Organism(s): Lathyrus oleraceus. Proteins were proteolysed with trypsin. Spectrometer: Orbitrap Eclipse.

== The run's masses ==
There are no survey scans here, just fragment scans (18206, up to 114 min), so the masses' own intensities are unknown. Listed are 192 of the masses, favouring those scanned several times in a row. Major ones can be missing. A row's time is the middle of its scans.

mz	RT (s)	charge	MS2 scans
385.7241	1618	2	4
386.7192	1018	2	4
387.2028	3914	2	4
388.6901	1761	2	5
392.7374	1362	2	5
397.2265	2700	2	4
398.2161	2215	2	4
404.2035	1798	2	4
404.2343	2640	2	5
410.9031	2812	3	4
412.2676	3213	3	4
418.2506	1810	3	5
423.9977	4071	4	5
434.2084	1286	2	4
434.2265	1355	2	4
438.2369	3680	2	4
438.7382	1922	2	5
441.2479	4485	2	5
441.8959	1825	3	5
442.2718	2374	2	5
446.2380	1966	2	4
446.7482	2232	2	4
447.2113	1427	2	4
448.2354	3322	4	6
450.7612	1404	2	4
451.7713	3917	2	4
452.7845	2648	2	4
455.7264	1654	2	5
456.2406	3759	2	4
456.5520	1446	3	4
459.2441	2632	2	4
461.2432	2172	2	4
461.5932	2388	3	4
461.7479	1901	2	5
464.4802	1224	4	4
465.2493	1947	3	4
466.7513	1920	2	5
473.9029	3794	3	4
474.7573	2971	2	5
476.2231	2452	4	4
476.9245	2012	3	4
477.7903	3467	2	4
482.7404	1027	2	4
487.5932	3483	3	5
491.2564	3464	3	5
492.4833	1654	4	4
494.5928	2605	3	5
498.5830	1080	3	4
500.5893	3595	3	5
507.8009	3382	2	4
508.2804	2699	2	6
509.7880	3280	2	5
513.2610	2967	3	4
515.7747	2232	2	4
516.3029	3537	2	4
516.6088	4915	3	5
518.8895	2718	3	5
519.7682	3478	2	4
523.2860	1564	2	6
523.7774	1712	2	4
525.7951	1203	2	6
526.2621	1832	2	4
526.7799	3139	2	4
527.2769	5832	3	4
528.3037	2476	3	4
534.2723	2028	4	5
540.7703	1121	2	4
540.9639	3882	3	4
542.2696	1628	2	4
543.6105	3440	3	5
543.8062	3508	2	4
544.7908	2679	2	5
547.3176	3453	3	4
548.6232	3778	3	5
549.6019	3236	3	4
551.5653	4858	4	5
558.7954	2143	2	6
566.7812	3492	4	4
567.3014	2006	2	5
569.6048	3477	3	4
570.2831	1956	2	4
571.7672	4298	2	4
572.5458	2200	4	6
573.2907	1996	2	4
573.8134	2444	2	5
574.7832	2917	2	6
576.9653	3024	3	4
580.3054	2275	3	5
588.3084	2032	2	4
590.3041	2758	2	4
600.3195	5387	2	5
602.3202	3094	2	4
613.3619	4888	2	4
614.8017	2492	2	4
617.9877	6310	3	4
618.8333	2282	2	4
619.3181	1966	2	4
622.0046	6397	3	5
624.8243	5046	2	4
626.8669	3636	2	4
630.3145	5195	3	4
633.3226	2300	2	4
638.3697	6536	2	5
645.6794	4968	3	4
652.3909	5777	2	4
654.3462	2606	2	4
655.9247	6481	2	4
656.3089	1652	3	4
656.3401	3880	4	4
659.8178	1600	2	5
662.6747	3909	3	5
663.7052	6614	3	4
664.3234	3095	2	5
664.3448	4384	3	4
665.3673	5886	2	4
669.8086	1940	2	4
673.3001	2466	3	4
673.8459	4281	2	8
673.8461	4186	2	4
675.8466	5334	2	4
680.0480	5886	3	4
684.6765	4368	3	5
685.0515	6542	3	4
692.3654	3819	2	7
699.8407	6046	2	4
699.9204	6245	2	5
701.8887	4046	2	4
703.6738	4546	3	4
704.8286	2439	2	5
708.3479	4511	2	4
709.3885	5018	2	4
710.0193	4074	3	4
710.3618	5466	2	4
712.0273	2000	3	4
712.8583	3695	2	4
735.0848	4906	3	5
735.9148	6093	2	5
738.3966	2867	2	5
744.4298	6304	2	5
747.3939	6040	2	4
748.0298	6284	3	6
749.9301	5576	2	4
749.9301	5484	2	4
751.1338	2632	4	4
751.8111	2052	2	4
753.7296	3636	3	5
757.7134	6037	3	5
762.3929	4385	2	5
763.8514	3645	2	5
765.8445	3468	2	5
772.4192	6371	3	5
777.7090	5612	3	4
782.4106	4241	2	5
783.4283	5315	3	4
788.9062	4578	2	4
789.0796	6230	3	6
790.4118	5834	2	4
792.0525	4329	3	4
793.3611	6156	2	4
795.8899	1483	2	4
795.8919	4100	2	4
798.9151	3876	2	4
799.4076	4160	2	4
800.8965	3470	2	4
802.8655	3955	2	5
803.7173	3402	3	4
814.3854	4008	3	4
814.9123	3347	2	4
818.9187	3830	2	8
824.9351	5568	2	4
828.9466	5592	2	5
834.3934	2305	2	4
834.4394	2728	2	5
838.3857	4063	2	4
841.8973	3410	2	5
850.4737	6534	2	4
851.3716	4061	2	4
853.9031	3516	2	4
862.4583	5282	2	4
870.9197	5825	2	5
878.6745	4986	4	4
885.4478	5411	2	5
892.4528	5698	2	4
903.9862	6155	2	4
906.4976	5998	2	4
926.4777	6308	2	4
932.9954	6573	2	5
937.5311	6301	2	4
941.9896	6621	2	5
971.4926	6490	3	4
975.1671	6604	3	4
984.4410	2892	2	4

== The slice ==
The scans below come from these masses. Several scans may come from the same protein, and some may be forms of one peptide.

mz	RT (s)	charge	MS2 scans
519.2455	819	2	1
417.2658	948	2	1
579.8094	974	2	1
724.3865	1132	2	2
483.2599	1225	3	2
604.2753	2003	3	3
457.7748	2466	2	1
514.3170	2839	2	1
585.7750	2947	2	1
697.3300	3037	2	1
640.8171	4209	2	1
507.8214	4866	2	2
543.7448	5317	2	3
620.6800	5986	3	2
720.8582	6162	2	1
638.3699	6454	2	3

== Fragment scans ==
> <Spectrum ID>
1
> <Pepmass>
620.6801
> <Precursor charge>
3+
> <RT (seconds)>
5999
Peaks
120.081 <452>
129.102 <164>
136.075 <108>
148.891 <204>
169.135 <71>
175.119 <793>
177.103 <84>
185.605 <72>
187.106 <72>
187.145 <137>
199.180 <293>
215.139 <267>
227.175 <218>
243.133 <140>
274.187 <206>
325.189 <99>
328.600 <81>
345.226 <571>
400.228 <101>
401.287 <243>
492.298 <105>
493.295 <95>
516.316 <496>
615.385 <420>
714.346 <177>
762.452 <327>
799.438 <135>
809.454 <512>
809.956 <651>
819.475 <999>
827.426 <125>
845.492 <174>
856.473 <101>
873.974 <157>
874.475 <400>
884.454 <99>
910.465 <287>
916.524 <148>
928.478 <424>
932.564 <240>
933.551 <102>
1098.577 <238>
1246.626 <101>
Sequences that fit:
#1 LEGEREITLGFVDLLR (99%)
From: Ribulose bisphosphate carboxylase large chain (rbcL, P04717)
Fragment annotation: 120.08 [imm(F)]; 175.12 [y1]; 199.18 [internal LL-CO]; 215.14 [a2]; 227.18 [internal LL]; 243.13 [b2]; 401.29 [y3]; 516.32 [y4]; 615.39 [y5]; 714.35 [b6]; 762.45 [y6]; 799.44 [a7]; 809.45 [y14++]; 809.96 [y14++ 13C]; 819.48 [y7]; 827.43 [b7]; 873.97 [y15++]; 910.47 [b8-H2O]; 928.48 [b8]; 932.56 [y8]; 1098.58 [b10]

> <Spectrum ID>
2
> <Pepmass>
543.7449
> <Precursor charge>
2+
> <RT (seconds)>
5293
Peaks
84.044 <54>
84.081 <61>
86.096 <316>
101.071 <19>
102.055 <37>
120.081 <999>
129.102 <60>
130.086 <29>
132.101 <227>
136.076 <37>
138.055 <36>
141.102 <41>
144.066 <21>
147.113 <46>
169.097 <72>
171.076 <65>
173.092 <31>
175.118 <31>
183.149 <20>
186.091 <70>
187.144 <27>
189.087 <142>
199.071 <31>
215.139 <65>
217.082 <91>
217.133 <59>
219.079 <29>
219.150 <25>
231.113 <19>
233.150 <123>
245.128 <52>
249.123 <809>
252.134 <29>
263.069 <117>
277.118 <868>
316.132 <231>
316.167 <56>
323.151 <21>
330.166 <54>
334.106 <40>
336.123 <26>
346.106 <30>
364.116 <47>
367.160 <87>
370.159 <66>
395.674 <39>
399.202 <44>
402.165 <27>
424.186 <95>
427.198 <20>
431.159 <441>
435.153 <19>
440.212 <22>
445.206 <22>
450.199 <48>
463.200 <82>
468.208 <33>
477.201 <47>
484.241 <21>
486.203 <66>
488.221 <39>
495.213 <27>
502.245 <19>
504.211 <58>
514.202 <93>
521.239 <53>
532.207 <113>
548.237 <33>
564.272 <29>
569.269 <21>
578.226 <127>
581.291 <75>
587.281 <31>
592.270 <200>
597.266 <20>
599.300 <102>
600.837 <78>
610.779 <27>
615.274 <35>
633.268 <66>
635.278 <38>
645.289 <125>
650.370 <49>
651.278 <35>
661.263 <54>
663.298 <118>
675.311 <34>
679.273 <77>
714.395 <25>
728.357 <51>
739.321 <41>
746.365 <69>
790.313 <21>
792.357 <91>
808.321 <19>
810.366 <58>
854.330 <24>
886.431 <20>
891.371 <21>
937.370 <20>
Sequences that fit:
#1 FEFPAM(+15.99)DTL (99%)
From: Ribulose bisphosphate carboxylase large chain (rbcL, P04717)
Fragment annotation: 84.04 [imm(E-H2O)]; 86.10 [imm(L/I)]; 102.06 [imm(E)]; 120.08 [imm(F)]; 132.10 [y1]; 141.10 [internal PA-CO]; 169.10 [internal PA]; 189.09 [internal DT-CO]; 199.07 [internal DT-H2O]; 215.14 [y2-H2O]; 217.08 [internal DT]; 217.13 [internal FP-CO]; 219.08 [internal AM(+15.99)]; 233.15 [y2]; 245.13 [internal FP]; 249.12 [a2]; 263.07 [internal M(+15.99)D]; 277.12 [b2]; 316.13 [internal PAM(+15.99)]; 316.17 [internal FPA]; 330.17 [y3-H2O]; 334.11 [internal AM(+15.99)D]; 346.11 [internal M(+15.99)DT-H2O]; 364.12 [internal M(+15.99)DT]; 424.19 [b3]; 431.16 [internal PAM(+15.99)D]; 435.15 [internal AM(+15.99)DT]; 445.21 [internal EFPA]; 463.20 [internal FPAM(+15.99)]; 477.20 [y4-H2O]; 495.21 [y4]; 521.24 [b4]; 532.21 [internal PAM(+15.99)DT]; 548.24 [y5-H2O]; 592.27 [b5]; 599.30 [y6-CH4SO]; 645.29 [y6-H2O]; 663.30 [y6]; 675.31 [b6-CH4SO]; 739.32 [b6]; 746.37 [y7-CH4SO]; 792.36 [y7-H2O]; 810.37 [y7]; 854.33 [b7]; 937.37 [b8-H2O]

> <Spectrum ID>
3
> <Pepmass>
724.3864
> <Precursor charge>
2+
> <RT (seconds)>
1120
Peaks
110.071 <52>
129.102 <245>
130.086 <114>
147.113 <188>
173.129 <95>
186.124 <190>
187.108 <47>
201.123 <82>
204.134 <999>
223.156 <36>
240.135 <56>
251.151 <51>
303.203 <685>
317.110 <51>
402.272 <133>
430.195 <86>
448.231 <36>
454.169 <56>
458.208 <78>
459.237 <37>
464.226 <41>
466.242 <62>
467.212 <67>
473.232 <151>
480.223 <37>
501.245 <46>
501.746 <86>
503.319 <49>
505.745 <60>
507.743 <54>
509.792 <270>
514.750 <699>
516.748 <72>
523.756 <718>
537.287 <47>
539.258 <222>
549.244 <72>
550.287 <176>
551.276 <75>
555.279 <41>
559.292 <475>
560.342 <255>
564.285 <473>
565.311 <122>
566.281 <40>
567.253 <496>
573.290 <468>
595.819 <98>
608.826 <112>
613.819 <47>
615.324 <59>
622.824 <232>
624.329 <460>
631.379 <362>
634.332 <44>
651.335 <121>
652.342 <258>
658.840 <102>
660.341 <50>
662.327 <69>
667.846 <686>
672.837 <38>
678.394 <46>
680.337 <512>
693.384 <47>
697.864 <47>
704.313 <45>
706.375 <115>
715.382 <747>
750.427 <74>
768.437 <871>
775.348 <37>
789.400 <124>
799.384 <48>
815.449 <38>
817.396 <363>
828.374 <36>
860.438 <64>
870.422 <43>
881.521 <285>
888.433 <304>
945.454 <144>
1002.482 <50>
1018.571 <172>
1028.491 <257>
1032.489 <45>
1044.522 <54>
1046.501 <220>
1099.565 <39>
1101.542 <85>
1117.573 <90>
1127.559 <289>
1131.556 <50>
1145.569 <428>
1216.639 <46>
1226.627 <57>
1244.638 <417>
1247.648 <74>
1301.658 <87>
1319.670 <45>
Sequences that fit:
#1 LSGGDHIHAGTVVGK (99%)
From: Ribulose bisphosphate carboxylase large chain (rbcL, P04717)
Fragment annotation: 110.07 [imm(H)]; 129.10 [y1-H2O]; 130.09 [y1-NH3]; 147.11 [y1]; 173.13 [a2]; 186.12 [y2-H2O]; 187.11 [y2-NH3]; 201.12 [b2]; 204.13 [y2]; 223.16 [internal HI-CO]; 240.14 [b3-H2O]; 251.15 [internal HI]; 303.20 [y3]; 317.11 [internal SGGD]; 402.27 [y4]; 430.20 [b5]; 464.23 [b10-H2O++]; 473.23 [b10++]; 503.32 [y5]; 509.79 [y10++]; 514.75 [b11-H2O++]; 523.76 [b11++]; 539.26 [a6]; 549.24 [b6-H2O]; 560.34 [y6]; 564.29 [b12-H2O++]; 567.25 [b6]; 573.29 [b12++]; 595.82 [y12++]; 613.82 [b13-H2O++]; 615.32 [y13-H2O++]; 622.82 [b13++]; 624.33 [y13++]; 631.38 [y7]; 651.34 [b14++]; 652.34 [a7]; 658.84 [y14-H2O++]; 662.33 [b7-H2O]; 667.85 [y14++]; 680.34 [b7]; 715.38 [parent-H2O++]; 750.43 [y8-H2O]; 768.44 [y8]; 789.40 [a8]; 799.38 [b8-H2O]; 817.40 [b8]; 860.44 [a9]; 870.42 [b9-H2O]; 881.52 [y9]; 888.43 [b9]; 945.45 [b10]; 1018.57 [y10]; 1028.49 [b11-H2O]; 1046.50 [b11]; 1117.57 [a12]; 1127.56 [b12-H2O]; 1145.57 [b12]; 1216.64 [a13]; 1226.63 [b13-H2O]; 1244.64 [b13]; 1247.65 [y13]; 1301.66 [b14]

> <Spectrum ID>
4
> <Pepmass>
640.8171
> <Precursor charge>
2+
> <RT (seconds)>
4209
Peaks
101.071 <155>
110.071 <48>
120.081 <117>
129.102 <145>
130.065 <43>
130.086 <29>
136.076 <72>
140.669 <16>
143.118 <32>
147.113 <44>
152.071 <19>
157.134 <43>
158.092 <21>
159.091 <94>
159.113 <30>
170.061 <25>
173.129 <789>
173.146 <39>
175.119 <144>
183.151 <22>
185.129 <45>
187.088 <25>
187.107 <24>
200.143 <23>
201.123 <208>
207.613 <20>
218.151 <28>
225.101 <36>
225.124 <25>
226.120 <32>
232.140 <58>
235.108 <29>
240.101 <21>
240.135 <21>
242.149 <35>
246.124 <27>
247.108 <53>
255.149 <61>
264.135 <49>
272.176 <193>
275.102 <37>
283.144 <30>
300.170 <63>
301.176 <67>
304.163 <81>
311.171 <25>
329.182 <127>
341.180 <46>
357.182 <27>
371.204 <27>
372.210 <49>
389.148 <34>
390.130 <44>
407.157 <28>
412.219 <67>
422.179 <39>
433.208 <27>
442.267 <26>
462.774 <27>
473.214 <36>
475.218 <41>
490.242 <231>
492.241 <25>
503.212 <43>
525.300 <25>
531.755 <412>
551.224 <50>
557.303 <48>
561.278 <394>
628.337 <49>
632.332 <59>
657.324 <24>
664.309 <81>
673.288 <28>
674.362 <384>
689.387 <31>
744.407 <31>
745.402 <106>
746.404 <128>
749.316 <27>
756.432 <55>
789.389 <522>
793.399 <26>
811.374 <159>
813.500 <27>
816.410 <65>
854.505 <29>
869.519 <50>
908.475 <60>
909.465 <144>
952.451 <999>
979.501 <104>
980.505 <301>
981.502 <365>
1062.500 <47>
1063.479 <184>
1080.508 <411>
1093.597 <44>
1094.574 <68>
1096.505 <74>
Sequences that fit:
#1 SLQYDLAWER (99%)
From: Small ribosomal subunit protein bS1c (KIW84_014467, A0A9D5BN94)
Fragment annotation: 101.07 [imm(Q)]; 136.08 [imm(Y)]; 157.13 [internal LA-CO]; 158.09 [y1-NH3]; 159.09 [imm(W)]; 173.13 [a2]; 175.12 [y1]; 185.13 [internal LA]; 201.12 [b2]; 242.15 [internal LQ]; 304.16 [y2]; 311.17 [b3-H2O]; 329.18 [b3]; 407.16 [internal QYD]; 473.21 [y3-NH3]; 475.22 [b4-NH3]; 490.24 [y3]; 492.24 [b4]; 531.76 [y8-H2O++]; 561.28 [y4]; 674.36 [y5]; 789.39 [y6]; 952.45 [y7]; 1062.50 [y8-H2O]; 1063.48 [y8-NH3]; 1080.51 [y8]

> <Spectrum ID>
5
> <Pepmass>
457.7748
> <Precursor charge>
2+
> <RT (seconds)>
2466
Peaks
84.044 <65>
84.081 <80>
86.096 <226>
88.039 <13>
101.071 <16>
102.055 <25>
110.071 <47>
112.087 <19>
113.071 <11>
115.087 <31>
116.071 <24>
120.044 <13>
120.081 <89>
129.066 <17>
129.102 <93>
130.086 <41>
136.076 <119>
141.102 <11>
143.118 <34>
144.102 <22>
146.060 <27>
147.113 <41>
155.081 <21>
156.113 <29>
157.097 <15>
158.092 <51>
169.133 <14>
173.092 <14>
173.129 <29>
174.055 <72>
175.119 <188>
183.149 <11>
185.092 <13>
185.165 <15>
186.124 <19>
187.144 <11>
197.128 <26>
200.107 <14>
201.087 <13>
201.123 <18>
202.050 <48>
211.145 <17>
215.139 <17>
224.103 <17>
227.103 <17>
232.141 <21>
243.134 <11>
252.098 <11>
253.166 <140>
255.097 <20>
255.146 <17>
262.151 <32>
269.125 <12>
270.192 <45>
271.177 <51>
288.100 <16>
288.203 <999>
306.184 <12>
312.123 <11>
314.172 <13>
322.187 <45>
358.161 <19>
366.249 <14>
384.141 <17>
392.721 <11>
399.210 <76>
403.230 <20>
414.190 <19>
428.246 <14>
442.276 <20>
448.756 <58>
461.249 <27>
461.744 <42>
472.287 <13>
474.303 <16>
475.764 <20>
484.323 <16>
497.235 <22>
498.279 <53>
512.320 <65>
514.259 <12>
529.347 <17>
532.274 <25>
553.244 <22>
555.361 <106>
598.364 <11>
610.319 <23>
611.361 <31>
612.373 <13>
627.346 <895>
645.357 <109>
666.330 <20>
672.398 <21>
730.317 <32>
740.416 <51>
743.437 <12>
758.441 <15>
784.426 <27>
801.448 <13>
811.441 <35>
Sequences that fit:
#1 LRLEDLR (99%)
From: Ribulose bisphosphate carboxylase large chain (rbcL, P04717)
Fragment annotation: 84.04 [imm(E-H2O)]; 86.10 [imm(L/I)]; 88.04 [imm(D)]; 102.06 [imm(E)]; 112.09 [imm(R-NH3)]; 158.09 [y1-NH3]; 175.12 [y1]; 215.14 [internal LE-CO]; 243.13 [internal LE]; 253.17 [b2-NH3]; 270.19 [b2]; 271.18 [y2-NH3]; 288.20 [y2]; 358.16 [internal LED]; 366.25 [b3-NH3]; 392.72 [y6-NH3++]; 403.23 [y3]; 484.32 [a4]; 512.32 [b4]; 514.26 [y4-H2O]; 532.27 [y4]; 610.32 [b5-NH3]; 627.35 [b5]; 645.36 [y5]; 784.43 [y6-NH3]

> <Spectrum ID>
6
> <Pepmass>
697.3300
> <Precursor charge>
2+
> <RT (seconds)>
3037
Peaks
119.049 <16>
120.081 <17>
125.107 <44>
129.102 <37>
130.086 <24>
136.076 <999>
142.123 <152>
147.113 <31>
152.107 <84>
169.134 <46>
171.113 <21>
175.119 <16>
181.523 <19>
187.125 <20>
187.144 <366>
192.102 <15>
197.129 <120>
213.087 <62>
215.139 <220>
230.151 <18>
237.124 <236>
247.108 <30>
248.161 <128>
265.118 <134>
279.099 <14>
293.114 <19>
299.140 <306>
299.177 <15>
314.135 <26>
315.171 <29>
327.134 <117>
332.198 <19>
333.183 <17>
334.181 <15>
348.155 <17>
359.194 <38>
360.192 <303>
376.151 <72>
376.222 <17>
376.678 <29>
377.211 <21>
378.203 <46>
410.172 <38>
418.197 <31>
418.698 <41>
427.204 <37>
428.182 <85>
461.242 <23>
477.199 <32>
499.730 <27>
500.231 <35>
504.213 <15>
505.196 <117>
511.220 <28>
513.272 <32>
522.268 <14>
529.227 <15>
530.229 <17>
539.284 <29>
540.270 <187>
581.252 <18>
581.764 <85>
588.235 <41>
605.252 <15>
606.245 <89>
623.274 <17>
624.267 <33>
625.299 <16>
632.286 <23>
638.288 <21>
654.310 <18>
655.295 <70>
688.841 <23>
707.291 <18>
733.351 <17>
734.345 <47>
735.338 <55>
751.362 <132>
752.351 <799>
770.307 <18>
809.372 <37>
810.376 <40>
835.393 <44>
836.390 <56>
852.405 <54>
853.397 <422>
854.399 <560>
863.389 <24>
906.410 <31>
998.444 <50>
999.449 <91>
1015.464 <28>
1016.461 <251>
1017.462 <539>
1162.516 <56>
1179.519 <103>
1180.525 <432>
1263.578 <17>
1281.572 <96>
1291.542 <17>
Sequences that fit:
#1 LTYYTPDYQ(+0.98)TK (95%)
From: Ribulose bisphosphate carboxylase large chain (rbcL, P04717)
Fragment annotation: 129.10 [y1-H2O]; 130.09 [y1-NH3]; 136.08 [imm(Y)]; 147.11 [y1]; 187.14 [a2]; 197.13 [b2-H2O]; 213.09 [internal PD]; 215.14 [b2]; 230.15 [y2-H2O]; 237.12 [internal TY-CO]; 247.11 [internal TY-H2O]; 248.16 [y2]; 265.12 [internal TY]; 279.10 [internal DY]; 293.11 [internal YQ(+0.98)]; 299.14 [internal YY-CO]; 314.14 [internal TPD]; 327.13 [internal YY]; 359.19 [y3-H2O]; 360.19 [b3-H2O]; 376.15 [internal PDY]; 376.68 [y6++]; 378.20 [b3]; 410.17 [internal TYY-H2O]; 418.20 [y7-H2O++]; 427.20 [y7++]; 428.18 [internal TYY]; 477.20 [internal YTPD]; 499.73 [y8-H2O++]; 505.20 [internal PDYQ(+0.98)]; 540.27 [y4]; 581.25 [y9-H2O++]; 606.25 [internal PDYQ(+0.98)T]; 632.29 [y10-NH3++]; 655.30 [y5]; 734.35 [y6-H2O]; 752.35 [y6]; 835.39 [y7-H2O]; 836.39 [b7-H2O]; 853.40 [y7]; 854.40 [b7]; 998.44 [y8-H2O]; 999.45 [b8-H2O]; 1016.46 [y8]; 1017.46 [b8]; 1179.52 [y9]

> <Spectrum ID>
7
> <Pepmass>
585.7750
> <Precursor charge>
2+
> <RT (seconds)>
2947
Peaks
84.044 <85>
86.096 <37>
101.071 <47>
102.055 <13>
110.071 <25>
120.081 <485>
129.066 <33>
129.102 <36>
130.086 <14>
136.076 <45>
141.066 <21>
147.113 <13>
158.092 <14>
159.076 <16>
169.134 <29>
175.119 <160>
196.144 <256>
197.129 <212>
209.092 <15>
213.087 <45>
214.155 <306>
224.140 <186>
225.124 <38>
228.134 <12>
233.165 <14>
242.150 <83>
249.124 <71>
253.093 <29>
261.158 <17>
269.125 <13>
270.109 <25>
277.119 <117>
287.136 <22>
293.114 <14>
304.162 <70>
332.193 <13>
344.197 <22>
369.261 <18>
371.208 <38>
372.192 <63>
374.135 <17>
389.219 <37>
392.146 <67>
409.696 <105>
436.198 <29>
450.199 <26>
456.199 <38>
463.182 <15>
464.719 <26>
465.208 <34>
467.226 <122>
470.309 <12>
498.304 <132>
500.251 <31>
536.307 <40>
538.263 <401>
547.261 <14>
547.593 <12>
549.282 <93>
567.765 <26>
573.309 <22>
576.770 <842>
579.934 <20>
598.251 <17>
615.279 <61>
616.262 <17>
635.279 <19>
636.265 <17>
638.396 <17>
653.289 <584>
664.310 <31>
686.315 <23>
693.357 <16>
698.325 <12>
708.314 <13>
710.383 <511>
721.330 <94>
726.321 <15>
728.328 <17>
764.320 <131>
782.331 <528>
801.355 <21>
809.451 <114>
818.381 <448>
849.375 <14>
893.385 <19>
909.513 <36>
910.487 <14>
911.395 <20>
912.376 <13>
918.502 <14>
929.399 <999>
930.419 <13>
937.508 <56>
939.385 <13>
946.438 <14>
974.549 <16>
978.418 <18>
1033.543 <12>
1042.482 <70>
Sequences that fit:
#1 QLFEDAYER (99%)
From: Small ribosomal subunit protein bS1c (KIW84_014467, A0A9D5BN94)
Fragment annotation: 84.04 [imm(E-H2O)]; 86.10 [imm(L/I)]; 101.07 [a1]; 102.06 [imm(E)]; 120.08 [imm(F)]; 136.08 [imm(Y)]; 158.09 [y1-NH3]; 175.12 [y1]; 214.16 [a2]; 224.14 [b2-H2O]; 225.12 [b2-NH3]; 233.17 [internal LF-CO]; 242.15 [b2]; 249.12 [internal FE-CO]; 261.16 [internal LF]; 277.12 [internal FE]; 287.14 [y2-NH3]; 293.11 [internal YE]; 304.16 [y2]; 371.21 [b3-H2O]; 372.19 [b3-NH3]; 374.14 [internal FED-H2O]; 389.22 [b3]; 392.15 [internal FED]; 450.20 [y3-NH3]; 456.20 [y7-H2O++]; 463.18 [internal FEDA]; 465.21 [y7++]; 467.23 [y3]; 500.25 [b4-H2O]; 538.26 [y4]; 576.77 [parent-H2O++]; 615.28 [b5-H2O]; 616.26 [b5-NH3]; 635.28 [y5-H2O]; 636.27 [y5-NH3]; 653.29 [y5]; 686.32 [b6-H2O]; 764.32 [y6-H2O]; 782.33 [y6]; 849.38 [b7-H2O]; 911.40 [y7-H2O]; 912.38 [y7-NH3]; 929.40 [y7]; 978.42 [b8-H2O]; 1042.48 [y8]

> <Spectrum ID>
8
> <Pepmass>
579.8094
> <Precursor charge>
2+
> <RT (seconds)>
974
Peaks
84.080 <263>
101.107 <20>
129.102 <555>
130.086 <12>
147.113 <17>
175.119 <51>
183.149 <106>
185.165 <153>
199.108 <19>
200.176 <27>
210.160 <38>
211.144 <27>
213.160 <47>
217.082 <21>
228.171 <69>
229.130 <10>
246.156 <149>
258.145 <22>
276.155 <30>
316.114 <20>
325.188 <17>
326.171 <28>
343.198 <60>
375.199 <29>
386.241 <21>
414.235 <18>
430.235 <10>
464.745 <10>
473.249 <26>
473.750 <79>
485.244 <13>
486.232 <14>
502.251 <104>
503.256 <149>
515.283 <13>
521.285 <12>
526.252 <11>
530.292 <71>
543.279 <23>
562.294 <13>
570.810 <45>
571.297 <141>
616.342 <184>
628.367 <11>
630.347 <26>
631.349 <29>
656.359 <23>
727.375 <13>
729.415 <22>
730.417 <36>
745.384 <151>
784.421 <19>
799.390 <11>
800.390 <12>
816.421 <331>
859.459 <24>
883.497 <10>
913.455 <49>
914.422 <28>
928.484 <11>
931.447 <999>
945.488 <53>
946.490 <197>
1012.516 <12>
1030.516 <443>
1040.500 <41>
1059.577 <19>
Sequences that fit:
#1 KVDAELQEAR (99%)
From: ATP synthase subunit b', chloroplastic (KIW84_020201, A0A9D5B718)
Fragment annotation: 84.08 [imm(K-NH3)]; 101.11 [a1]; 175.12 [y1]; 200.18 [a2]; 210.16 [b2-H2O]; 211.14 [b2-NH3]; 228.17 [b2]; 229.13 [y2-NH3]; 246.16 [y2]; 316.11 [internal DAE]; 325.19 [b3-H2O]; 326.17 [b3-NH3]; 343.20 [b3]; 375.20 [y3]; 386.24 [a4]; 414.24 [b4]; 485.24 [y4-H2O]; 486.23 [y4-NH3]; 503.26 [y4]; 515.28 [a5]; 526.25 [b5-NH3]; 543.28 [b5]; 570.81 [parent-H2O++]; 571.30 [parent-NH3++]; 616.34 [y5]; 628.37 [a6]; 656.36 [b6]; 727.38 [y6-H2O]; 745.38 [y6]; 784.42 [b7]; 799.39 [y7-NH3]; 800.39 [y7-NH3 13C]; 816.42 [y7]; 913.46 [b8]; 914.42 [y8-NH3]; 931.45 [y8]; 1030.52 [y9]
Probable co-eluting peptide: VLSEVKPEEK, 2+, precursor 579.32. Ions: 147.11 [y1]; 213.16 [b2]; 276.16 [y2]; 502.25 [y4]; 630.35 [y5]; 729.42 [y6]; 945.49 [y8]

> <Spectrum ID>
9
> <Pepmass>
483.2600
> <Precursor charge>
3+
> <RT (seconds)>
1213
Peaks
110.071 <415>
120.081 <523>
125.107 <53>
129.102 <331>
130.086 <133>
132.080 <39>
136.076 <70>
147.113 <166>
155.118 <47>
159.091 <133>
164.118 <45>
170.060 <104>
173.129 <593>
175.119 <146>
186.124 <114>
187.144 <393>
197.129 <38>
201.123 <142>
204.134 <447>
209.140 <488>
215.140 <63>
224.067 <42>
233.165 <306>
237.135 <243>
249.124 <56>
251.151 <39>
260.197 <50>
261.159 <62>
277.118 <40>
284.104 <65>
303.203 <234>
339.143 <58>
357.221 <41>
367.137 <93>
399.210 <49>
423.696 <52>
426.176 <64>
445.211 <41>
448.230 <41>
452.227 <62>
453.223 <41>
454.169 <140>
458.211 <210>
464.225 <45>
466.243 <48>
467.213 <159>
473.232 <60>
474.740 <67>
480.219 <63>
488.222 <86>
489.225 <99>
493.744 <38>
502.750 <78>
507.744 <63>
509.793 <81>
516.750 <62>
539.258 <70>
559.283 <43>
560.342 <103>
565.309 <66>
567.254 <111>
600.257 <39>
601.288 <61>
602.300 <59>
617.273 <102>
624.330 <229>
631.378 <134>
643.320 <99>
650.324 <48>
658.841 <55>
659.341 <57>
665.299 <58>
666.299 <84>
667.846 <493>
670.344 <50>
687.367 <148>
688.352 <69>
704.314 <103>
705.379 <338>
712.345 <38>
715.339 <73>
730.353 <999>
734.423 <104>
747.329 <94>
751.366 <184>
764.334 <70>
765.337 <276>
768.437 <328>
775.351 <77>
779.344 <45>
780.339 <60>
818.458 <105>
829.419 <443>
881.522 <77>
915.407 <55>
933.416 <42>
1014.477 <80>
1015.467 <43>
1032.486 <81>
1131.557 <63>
The same neutral mass as scan 3, at another charge, but 2 min later. The peaks in common include that scan's y3, y6, y7, y8, y9, y10++, y13++ and y14++.
Sequences that fit:
#1 LSGGDHIHAGTVVGK (99%)
From: Ribulose bisphosphate carboxylase large chain (rbcL, P04717)
Fragment annotation: 110.07 [imm(H)]; 129.10 [y1-H2O]; 130.09 [y1-NH3]; 147.11 [y1]; 173.13 [a2]; 186.12 [y2-H2O]; 201.12 [b2]; 204.13 [y2]; 303.20 [y3]; 367.14 [internal GGDH]; 464.23 [b10-H2O++]; 473.23 [b10++]; 509.79 [y10++]; 539.26 [a6]; 560.34 [y6]; 567.25 [b6]; 624.33 [y13++]; 631.38 [y7]; 658.84 [y14-H2O++]; 659.34 [y14-H2O++ 13C]; 667.85 [y14++]; 768.44 [y8]; 881.52 [y9]

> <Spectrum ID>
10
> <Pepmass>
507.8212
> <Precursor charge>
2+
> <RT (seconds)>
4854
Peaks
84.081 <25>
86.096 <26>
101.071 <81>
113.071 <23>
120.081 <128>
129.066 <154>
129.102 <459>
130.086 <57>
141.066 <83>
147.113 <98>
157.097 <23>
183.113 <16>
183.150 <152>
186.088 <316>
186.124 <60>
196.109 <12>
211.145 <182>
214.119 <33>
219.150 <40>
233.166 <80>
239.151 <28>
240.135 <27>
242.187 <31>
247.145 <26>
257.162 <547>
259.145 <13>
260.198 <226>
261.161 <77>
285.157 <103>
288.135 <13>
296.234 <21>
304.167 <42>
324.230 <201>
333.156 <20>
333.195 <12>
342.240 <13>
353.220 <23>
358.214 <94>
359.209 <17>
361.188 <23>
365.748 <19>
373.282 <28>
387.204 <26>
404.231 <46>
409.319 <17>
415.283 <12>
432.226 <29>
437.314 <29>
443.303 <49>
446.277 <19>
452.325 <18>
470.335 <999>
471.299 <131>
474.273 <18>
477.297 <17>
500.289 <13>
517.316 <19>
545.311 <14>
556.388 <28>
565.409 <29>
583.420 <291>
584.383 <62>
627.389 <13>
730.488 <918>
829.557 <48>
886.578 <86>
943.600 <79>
Sequences that fit:
#1 AGGVFLPIIK (99%)
From: Cytochrome P450-dit2 (KIW84_015703, A0A9D5H125)
Fragment annotation: 84.08 [imm(K-NH3)]; 86.10 [imm(L/I)]; 101.07 [a2]; 120.08 [imm(F)]; 129.07 [b2]; 129.10 [y1-H2O]; 130.09 [y1-NH3]; 147.11 [y1]; 157.10 [internal GV]; 183.15 [internal LP-CO]; 186.09 [b3]; 211.15 [internal LP]; 214.12 [internal GGV]; 219.15 [internal VF-CO]; 233.17 [internal FL-CO]; 242.19 [y2-H2O]; 247.15 [internal VF]; 257.16 [a4]; 260.20 [y2]; 261.16 [internal FL]; 285.16 [b4]; 304.17 [internal GVF]; 324.23 [internal LPI]; 358.21 [internal FLP]; 361.19 [internal GGVF]; 365.75 [y6++]; 373.28 [y3]; 404.23 [a5]; 415.28 [y7++]; 432.23 [b5]; 437.31 [internal LPII]; 452.33 [y4-H2O]; 470.34 [y4]; 471.30 [internal FLPI]; 517.32 [a6]; 545.31 [b6]; 583.42 [y5]; 730.49 [y6]; 829.56 [y7]; 886.58 [y8]; 943.60 [y9]

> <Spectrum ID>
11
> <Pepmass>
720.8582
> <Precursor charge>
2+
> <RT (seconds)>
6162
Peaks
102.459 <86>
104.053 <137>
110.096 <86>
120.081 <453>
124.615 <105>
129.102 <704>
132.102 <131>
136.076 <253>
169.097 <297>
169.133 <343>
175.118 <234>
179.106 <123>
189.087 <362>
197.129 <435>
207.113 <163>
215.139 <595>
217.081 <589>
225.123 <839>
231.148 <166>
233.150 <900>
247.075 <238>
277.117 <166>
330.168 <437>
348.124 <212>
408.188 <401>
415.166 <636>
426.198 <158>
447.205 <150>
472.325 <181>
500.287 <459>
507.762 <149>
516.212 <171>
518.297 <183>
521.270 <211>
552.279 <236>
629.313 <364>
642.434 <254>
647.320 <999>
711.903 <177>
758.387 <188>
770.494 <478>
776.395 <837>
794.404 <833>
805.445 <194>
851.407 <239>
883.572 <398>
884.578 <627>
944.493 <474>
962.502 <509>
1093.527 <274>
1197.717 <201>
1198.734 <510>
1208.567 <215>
Compared with scan 2, this peptide measures about 354.23 Da heavier. Shared peaks include that scan's y1 and y2. Shifted by that mass: scan 2's b6 to 1093.53 (b9 here), b7 to 1208.57 (b10 here).
Sequences that fit:
#1 EIKFEFPAMDTL (99%)
From: Ribulose bisphosphate carboxylase large chain (rbcL, P04717)
Fragment annotation: 104.05 [imm(M)]; 120.08 [imm(F)]; 132.10 [y1]; 169.10 [internal PA]; 189.09 [internal DT-CO]; 215.14 [a2]; 217.08 [internal DT]; 225.12 [b2-H2O]; 233.15 [y2]; 247.08 [internal MD]; 277.12 [internal FE]; 330.17 [y3-H2O]; 348.12 [internal MDT]; 415.17 [internal PAMD]; 447.21 [internal FPAM]; 500.29 [b4-H2O]; 516.21 [internal PAMDT]; 518.30 [b4]; 552.28 [internal KFEF]; 647.32 [y6]; 776.40 [b6-H2O]; 794.40 [b6]; 944.49 [b8-H2O]; 962.50 [b8]; 1093.53 [b9]; 1208.57 [b10]

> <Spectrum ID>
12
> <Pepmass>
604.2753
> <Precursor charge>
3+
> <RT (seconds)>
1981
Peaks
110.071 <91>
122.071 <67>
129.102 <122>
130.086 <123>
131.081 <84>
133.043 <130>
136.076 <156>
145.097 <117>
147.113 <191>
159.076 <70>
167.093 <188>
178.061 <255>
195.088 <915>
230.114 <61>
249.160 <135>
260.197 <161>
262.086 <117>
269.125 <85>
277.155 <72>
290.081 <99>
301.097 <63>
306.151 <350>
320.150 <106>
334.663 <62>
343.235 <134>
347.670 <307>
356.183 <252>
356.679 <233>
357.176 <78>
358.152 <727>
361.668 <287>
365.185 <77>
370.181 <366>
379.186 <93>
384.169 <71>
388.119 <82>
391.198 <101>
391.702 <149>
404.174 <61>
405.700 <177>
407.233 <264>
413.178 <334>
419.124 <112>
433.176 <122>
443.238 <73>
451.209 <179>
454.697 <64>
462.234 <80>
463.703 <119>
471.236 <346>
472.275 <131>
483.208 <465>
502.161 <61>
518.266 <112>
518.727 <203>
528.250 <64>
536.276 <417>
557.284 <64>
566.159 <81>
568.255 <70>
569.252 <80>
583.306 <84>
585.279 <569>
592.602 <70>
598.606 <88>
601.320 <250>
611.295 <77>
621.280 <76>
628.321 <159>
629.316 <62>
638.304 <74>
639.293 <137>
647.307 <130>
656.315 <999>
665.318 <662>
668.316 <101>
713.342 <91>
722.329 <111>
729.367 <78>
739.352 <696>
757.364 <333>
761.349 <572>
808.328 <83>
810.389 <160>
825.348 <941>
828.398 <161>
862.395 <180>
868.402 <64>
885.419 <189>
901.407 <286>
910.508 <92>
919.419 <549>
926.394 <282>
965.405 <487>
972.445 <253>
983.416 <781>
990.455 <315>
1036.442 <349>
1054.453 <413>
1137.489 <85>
Sequences that fit:
#1 GHYLNATAGTC(+57.02)EEM(+15.99)LK (99%)
From: Ribulose bisphosphate carboxylase large chain (rbcL, P04717)
Fragment annotation: 110.07 [imm(H)]; 129.10 [y1-H2O]; 130.09 [y1-NH3]; 131.08 [internal GT-CO]; 133.04 [imm(C(cam))]; 136.08 [imm(Y)]; 147.11 [y1]; 159.08 [internal GT]; 167.09 [a2]; 195.09 [b2]; 230.11 [internal TAG]; 249.16 [internal YL-CO]; 260.20 [y2]; 262.09 [internal TC(+57.02)]; 277.16 [internal YL]; 290.08 [internal C(+57.02)E]; 320.15 [b6-NH3++]; 343.24 [y3-CH4SO]; 358.15 [b3]; 370.18 [b7-H2O++]; 379.19 [b7++]; 391.20 [internal YLN]; 404.17 [y6-H2O++]; 405.70 [b8-H2O++]; 407.23 [y3]; 413.18 [y6++]; 419.12 [internal C(+57.02)EE]; 443.24 [a4]; 454.70 [y7-H2O++]; 462.23 [internal YLNA]; 463.70 [y7++]; 471.24 [b4]; 472.28 [y4-CH4SO]; 483.21 [y8-H2O++]; 518.27 [y4-H2O]; 518.73 [y9-H2O++]; 536.28 [y4]; 557.28 [a5]; 566.16 [internal C(+57.02)EEM(+15.99)]; 568.26 [b5-NH3]; 569.25 [y10-H2O++]; 585.28 [b5]; 601.32 [y5-CH4SO]; 628.32 [a6]; 638.30 [b6-H2O]; 639.29 [b6-NH3]; 647.31 [y5-H2O]; 656.32 [b6]; 665.32 [y5]; 729.37 [a7]; 739.35 [b7-H2O]; 757.36 [b7]; 761.35 [y6-CH4SO]; 808.33 [y6-NH3]; 810.39 [b8-H2O]; 825.35 [y6]; 828.40 [b8]; 862.40 [y7-CH4SO]; 868.40 [b9-NH3]; 885.42 [b9]; 919.42 [y8-CH4SO]; 926.39 [y7]; 965.41 [y8-H2O]; 983.42 [y8]; 990.46 [y9-CH4SO]; 1036.44 [y9-H2O]; 1054.45 [y9]; 1137.49 [y10-H2O]

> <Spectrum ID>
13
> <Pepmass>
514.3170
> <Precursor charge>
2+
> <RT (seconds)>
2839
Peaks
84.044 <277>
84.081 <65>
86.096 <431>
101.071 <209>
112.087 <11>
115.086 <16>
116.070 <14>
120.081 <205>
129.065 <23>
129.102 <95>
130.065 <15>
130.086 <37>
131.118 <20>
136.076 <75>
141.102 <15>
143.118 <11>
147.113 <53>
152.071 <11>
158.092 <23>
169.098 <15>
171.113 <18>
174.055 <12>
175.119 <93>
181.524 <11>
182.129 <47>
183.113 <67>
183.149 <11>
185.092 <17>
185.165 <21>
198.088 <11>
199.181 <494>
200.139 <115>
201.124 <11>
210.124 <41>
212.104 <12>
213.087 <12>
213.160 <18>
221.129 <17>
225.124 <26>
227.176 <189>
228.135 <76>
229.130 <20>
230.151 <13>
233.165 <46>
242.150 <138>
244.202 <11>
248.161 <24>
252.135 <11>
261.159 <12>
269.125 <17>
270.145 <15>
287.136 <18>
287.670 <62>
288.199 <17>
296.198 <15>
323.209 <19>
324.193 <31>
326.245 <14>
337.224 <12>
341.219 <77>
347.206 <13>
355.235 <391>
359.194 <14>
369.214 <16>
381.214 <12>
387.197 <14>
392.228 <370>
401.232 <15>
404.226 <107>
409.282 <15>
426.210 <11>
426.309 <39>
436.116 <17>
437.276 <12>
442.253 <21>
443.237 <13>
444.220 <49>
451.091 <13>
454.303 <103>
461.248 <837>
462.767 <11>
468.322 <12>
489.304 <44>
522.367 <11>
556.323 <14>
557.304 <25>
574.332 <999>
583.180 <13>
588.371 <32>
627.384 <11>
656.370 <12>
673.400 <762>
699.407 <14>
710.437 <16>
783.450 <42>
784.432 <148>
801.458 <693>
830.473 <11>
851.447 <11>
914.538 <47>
Sequences that fit:
#1 LLQVIGGTAR (99%)
From: rRNA methyltransferase YlbH (KIW84_011972, A0A9D5BGG0)
Fragment annotation: 84.04 [imm(Q-NH3)]; 86.10 [imm(L/I)]; 101.07 [imm(Q)]; 112.09 [imm(R-NH3)]; 143.12 [internal IG-CO]; 158.09 [y1-NH3]; 171.11 [internal IG]; 175.12 [y1]; 185.17 [internal VI-CO]; 199.18 [a2]; 200.14 [internal QV-CO]; 213.16 [internal VI]; 227.18 [b2]; 228.14 [internal QV]; 229.13 [y2-NH3]; 242.15 [internal LQ]; 287.14 [internal GGTA]; 287.67 [y6++]; 337.22 [b3-H2O]; 341.22 [internal LQV]; 347.21 [y3]; 355.24 [b3]; 387.20 [y4-NH3]; 392.23 [y8-H2O++]; 401.23 [y8++]; 404.23 [y4]; 426.31 [a4]; 437.28 [b4-NH3]; 443.24 [y5-H2O]; 444.22 [y5-NH3]; 454.30 [b4]; 461.25 [y5]; 556.32 [y6-H2O]; 557.30 [y6-NH3]; 574.33 [y6]; 656.37 [y7-NH3]; 673.40 [y7]; 783.45 [y8-H2O]; 784.43 [y8-NH3]; 801.46 [y8]; 914.54 [y9]

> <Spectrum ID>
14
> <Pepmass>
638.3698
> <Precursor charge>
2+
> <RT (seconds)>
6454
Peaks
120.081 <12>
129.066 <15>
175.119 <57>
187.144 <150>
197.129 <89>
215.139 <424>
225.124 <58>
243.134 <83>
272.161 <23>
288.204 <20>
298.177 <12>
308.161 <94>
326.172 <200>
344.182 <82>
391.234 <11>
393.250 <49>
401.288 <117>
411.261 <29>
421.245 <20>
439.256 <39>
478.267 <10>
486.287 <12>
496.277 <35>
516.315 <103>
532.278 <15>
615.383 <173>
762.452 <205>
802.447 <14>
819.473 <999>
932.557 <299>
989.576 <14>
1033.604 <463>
Against scan 1, this peptide measures about 584.29 Da lighter. Shared peaks include that scan's y1, y3, y4, y5, y6, y7 and y8. Shifted by that mass: that scan's b7 to 243.13 (b2 here), b8 to 344.18 (b3 here).
Sequences that fit:
#1 EITLGFVDLLR (99%)
From: Ribulose bisphosphate carboxylase large chain (rbcL, P04717)
Fragment annotation: 120.08 [imm(F)]; 175.12 [y1]; 215.14 [a2]; 225.12 [b2-H2O]; 243.13 [b2]; 272.16 [internal TLG]; 288.20 [y2]; 326.17 [b3-H2O]; 344.18 [b3]; 401.29 [y3]; 439.26 [b4-H2O]; 496.28 [b5-H2O]; 516.32 [y4]; 615.38 [y5]; 762.45 [y6]; 802.45 [y7-NH3]; 819.47 [y7]; 932.56 [y8]; 1033.60 [y9]

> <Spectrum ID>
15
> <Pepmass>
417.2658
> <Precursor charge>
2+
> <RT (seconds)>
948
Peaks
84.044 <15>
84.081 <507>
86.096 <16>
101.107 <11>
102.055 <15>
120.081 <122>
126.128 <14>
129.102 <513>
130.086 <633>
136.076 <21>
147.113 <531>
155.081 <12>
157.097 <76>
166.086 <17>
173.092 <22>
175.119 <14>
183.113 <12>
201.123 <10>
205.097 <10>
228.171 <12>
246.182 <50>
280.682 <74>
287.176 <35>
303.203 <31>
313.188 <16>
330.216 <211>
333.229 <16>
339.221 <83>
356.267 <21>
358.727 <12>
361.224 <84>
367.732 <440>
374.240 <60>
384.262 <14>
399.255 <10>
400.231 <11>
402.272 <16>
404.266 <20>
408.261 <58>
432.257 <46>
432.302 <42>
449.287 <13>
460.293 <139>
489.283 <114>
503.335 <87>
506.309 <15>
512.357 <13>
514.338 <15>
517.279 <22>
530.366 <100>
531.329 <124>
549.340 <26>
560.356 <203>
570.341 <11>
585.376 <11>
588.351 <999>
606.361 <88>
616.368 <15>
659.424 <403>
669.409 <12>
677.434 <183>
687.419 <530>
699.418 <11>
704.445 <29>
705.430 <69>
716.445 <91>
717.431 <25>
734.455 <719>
Sequences that fit:
#1 VGFKVGVK (99%)
From: a variant or close relative of Ribulose bisphosphate carboxylase large chain (rbcL, P04717)
Fragment annotation: 84.08 [imm(K-NH3)]; 101.11 [imm(K)]; 120.08 [imm(F)]; 129.10 [a2]; 130.09 [y1-NH3]; 147.11 [y1]; 157.10 [b2]; 205.10 [internal GF]; 228.17 [y2-H2O]; 246.18 [y2]; 303.20 [y3]; 339.22 [y6++]; 367.73 [y7++]; 384.26 [y4-H2O]; 402.27 [y4]; 404.27 [a4]; 408.26 [parent-H2O++]; 432.26 [b4]; 503.34 [a5]; 530.37 [y5]; 531.33 [b5]; 560.36 [a6]; 570.34 [b6-H2O]; 588.35 [b6]; 659.42 [a7]; 669.41 [b7-H2O]; 677.43 [y6]; 687.42 [b7]; 717.43 [y7-NH3]; 734.46 [y7]

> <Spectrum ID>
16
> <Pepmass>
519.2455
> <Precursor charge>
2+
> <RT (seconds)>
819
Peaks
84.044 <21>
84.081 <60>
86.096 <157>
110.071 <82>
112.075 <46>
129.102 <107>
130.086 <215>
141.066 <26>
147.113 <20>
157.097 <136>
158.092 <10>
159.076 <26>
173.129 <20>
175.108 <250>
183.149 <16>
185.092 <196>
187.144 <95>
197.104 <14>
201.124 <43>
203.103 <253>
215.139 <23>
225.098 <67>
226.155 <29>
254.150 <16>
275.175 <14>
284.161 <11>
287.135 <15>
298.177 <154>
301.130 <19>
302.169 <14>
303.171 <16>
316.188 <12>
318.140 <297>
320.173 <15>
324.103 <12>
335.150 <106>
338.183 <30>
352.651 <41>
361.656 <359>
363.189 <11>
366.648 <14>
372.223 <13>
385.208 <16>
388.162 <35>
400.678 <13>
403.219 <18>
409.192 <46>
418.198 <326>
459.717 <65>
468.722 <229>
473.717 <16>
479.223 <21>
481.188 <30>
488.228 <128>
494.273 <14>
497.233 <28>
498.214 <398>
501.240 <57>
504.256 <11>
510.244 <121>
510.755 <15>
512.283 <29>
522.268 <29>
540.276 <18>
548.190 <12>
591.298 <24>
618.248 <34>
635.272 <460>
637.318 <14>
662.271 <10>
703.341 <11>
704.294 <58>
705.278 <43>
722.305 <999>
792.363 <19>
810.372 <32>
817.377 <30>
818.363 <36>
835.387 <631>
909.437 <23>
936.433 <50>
Sequences that fit:
#1 TTLSHYC(+57.02)R (99%)
From: Ribulose bisphosphate carboxylase large chain (rbcL, P04717)
Fragment annotation: 86.10 [imm(L/I)]; 110.07 [imm(H)]; 158.09 [y1-NH3]; 173.13 [internal LS-CO]; 175.11 [a2]; 185.09 [b2-H2O]; 187.14 [internal TL-CO]; 197.10 [internal SH-CO]; 201.12 [internal LS]; 203.10 [b2]; 215.14 [internal TL]; 225.10 [internal SH]; 298.18 [b3-H2O]; 301.13 [internal HY]; 316.19 [b3]; 318.14 [y4++]; 320.17 [internal LSH-H2O]; 324.10 [internal YC(+57.02)]; 335.15 [y2]; 338.18 [internal LSH]; 352.65 [y5-H2O++]; 361.66 [y5++]; 385.21 [b4-H2O]; 388.16 [internal SHY]; 403.22 [b4]; 409.19 [y6-H2O++]; 418.20 [y6++]; 459.72 [y7-H2O++]; 468.72 [y7++]; 481.19 [y3-NH3]; 498.21 [y3]; 510.24 [parent-H2O++]; 512.28 [a5]; 522.27 [b5-H2O]; 540.28 [b5]; 548.19 [internal SHYC(+57.02)]; 618.25 [y4-NH3]; 635.27 [y4]; 703.34 [b6]; 704.29 [y5-H2O]; 705.28 [y5-NH3]; 722.31 [y5]; 817.38 [y6-H2O]; 818.36 [y6-NH3]; 835.39 [y6]; 936.43 [y7]

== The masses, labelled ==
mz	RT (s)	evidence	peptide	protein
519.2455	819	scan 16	TTLSHYC(+57.02)R	rbcL
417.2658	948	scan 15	VGFKVGVK	a variant or close relative of rbcL
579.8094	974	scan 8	KVDAELQEAR	ATP synthase subunit b', chloroplastic (A0A9D5B718)
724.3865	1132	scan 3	LSGGDHIHAGTVVGK	rbcL
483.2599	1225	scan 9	LSGGDHIHAGTVVGK	rbcL
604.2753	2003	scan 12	GHYLNATAGTC(+57.02)EEM(+15.99)LK	rbcL
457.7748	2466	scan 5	LRLEDLR	rbcL
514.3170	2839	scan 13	LLQVIGGTAR	rRNA methyltransferase YlbH (A0A9D5BGG0)
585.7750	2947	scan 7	QLFEDAYER	Small ribosomal subunit protein bS1c (A0A9D5BN94)
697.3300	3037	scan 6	LTYYTPDYQ(+0.98)TK	rbcL
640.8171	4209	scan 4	SLQYDLAWER	Small ribosomal subunit protein bS1c (A0A9D5BN94)
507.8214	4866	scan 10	AGGVFLPIIK	Cytochrome P450-dit2 (A0A9D5H125)
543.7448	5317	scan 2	FEFPAM(+15.99)DTL	rbcL
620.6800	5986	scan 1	LEGEREITLGFVDLLR	rbcL
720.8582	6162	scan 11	EIKFEFPAMDTL	rbcL
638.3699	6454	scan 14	EITLGFVDLLR	rbcL

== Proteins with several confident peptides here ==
- Scans 1, 2, 3, 5, 6, 9, 11, 12, 14, 15 and 16: 10 peptides of Ribulose bisphosphate carboxylase large chain (rbcL, P04717) or of its close relatives.
- Scans 4 and 7: 2 peptides of Small ribosomal subunit protein bS1c (KIW84_014467, A0A9D5BN94). These scans cover residues 55-63 and 164-173 of its 407 residues.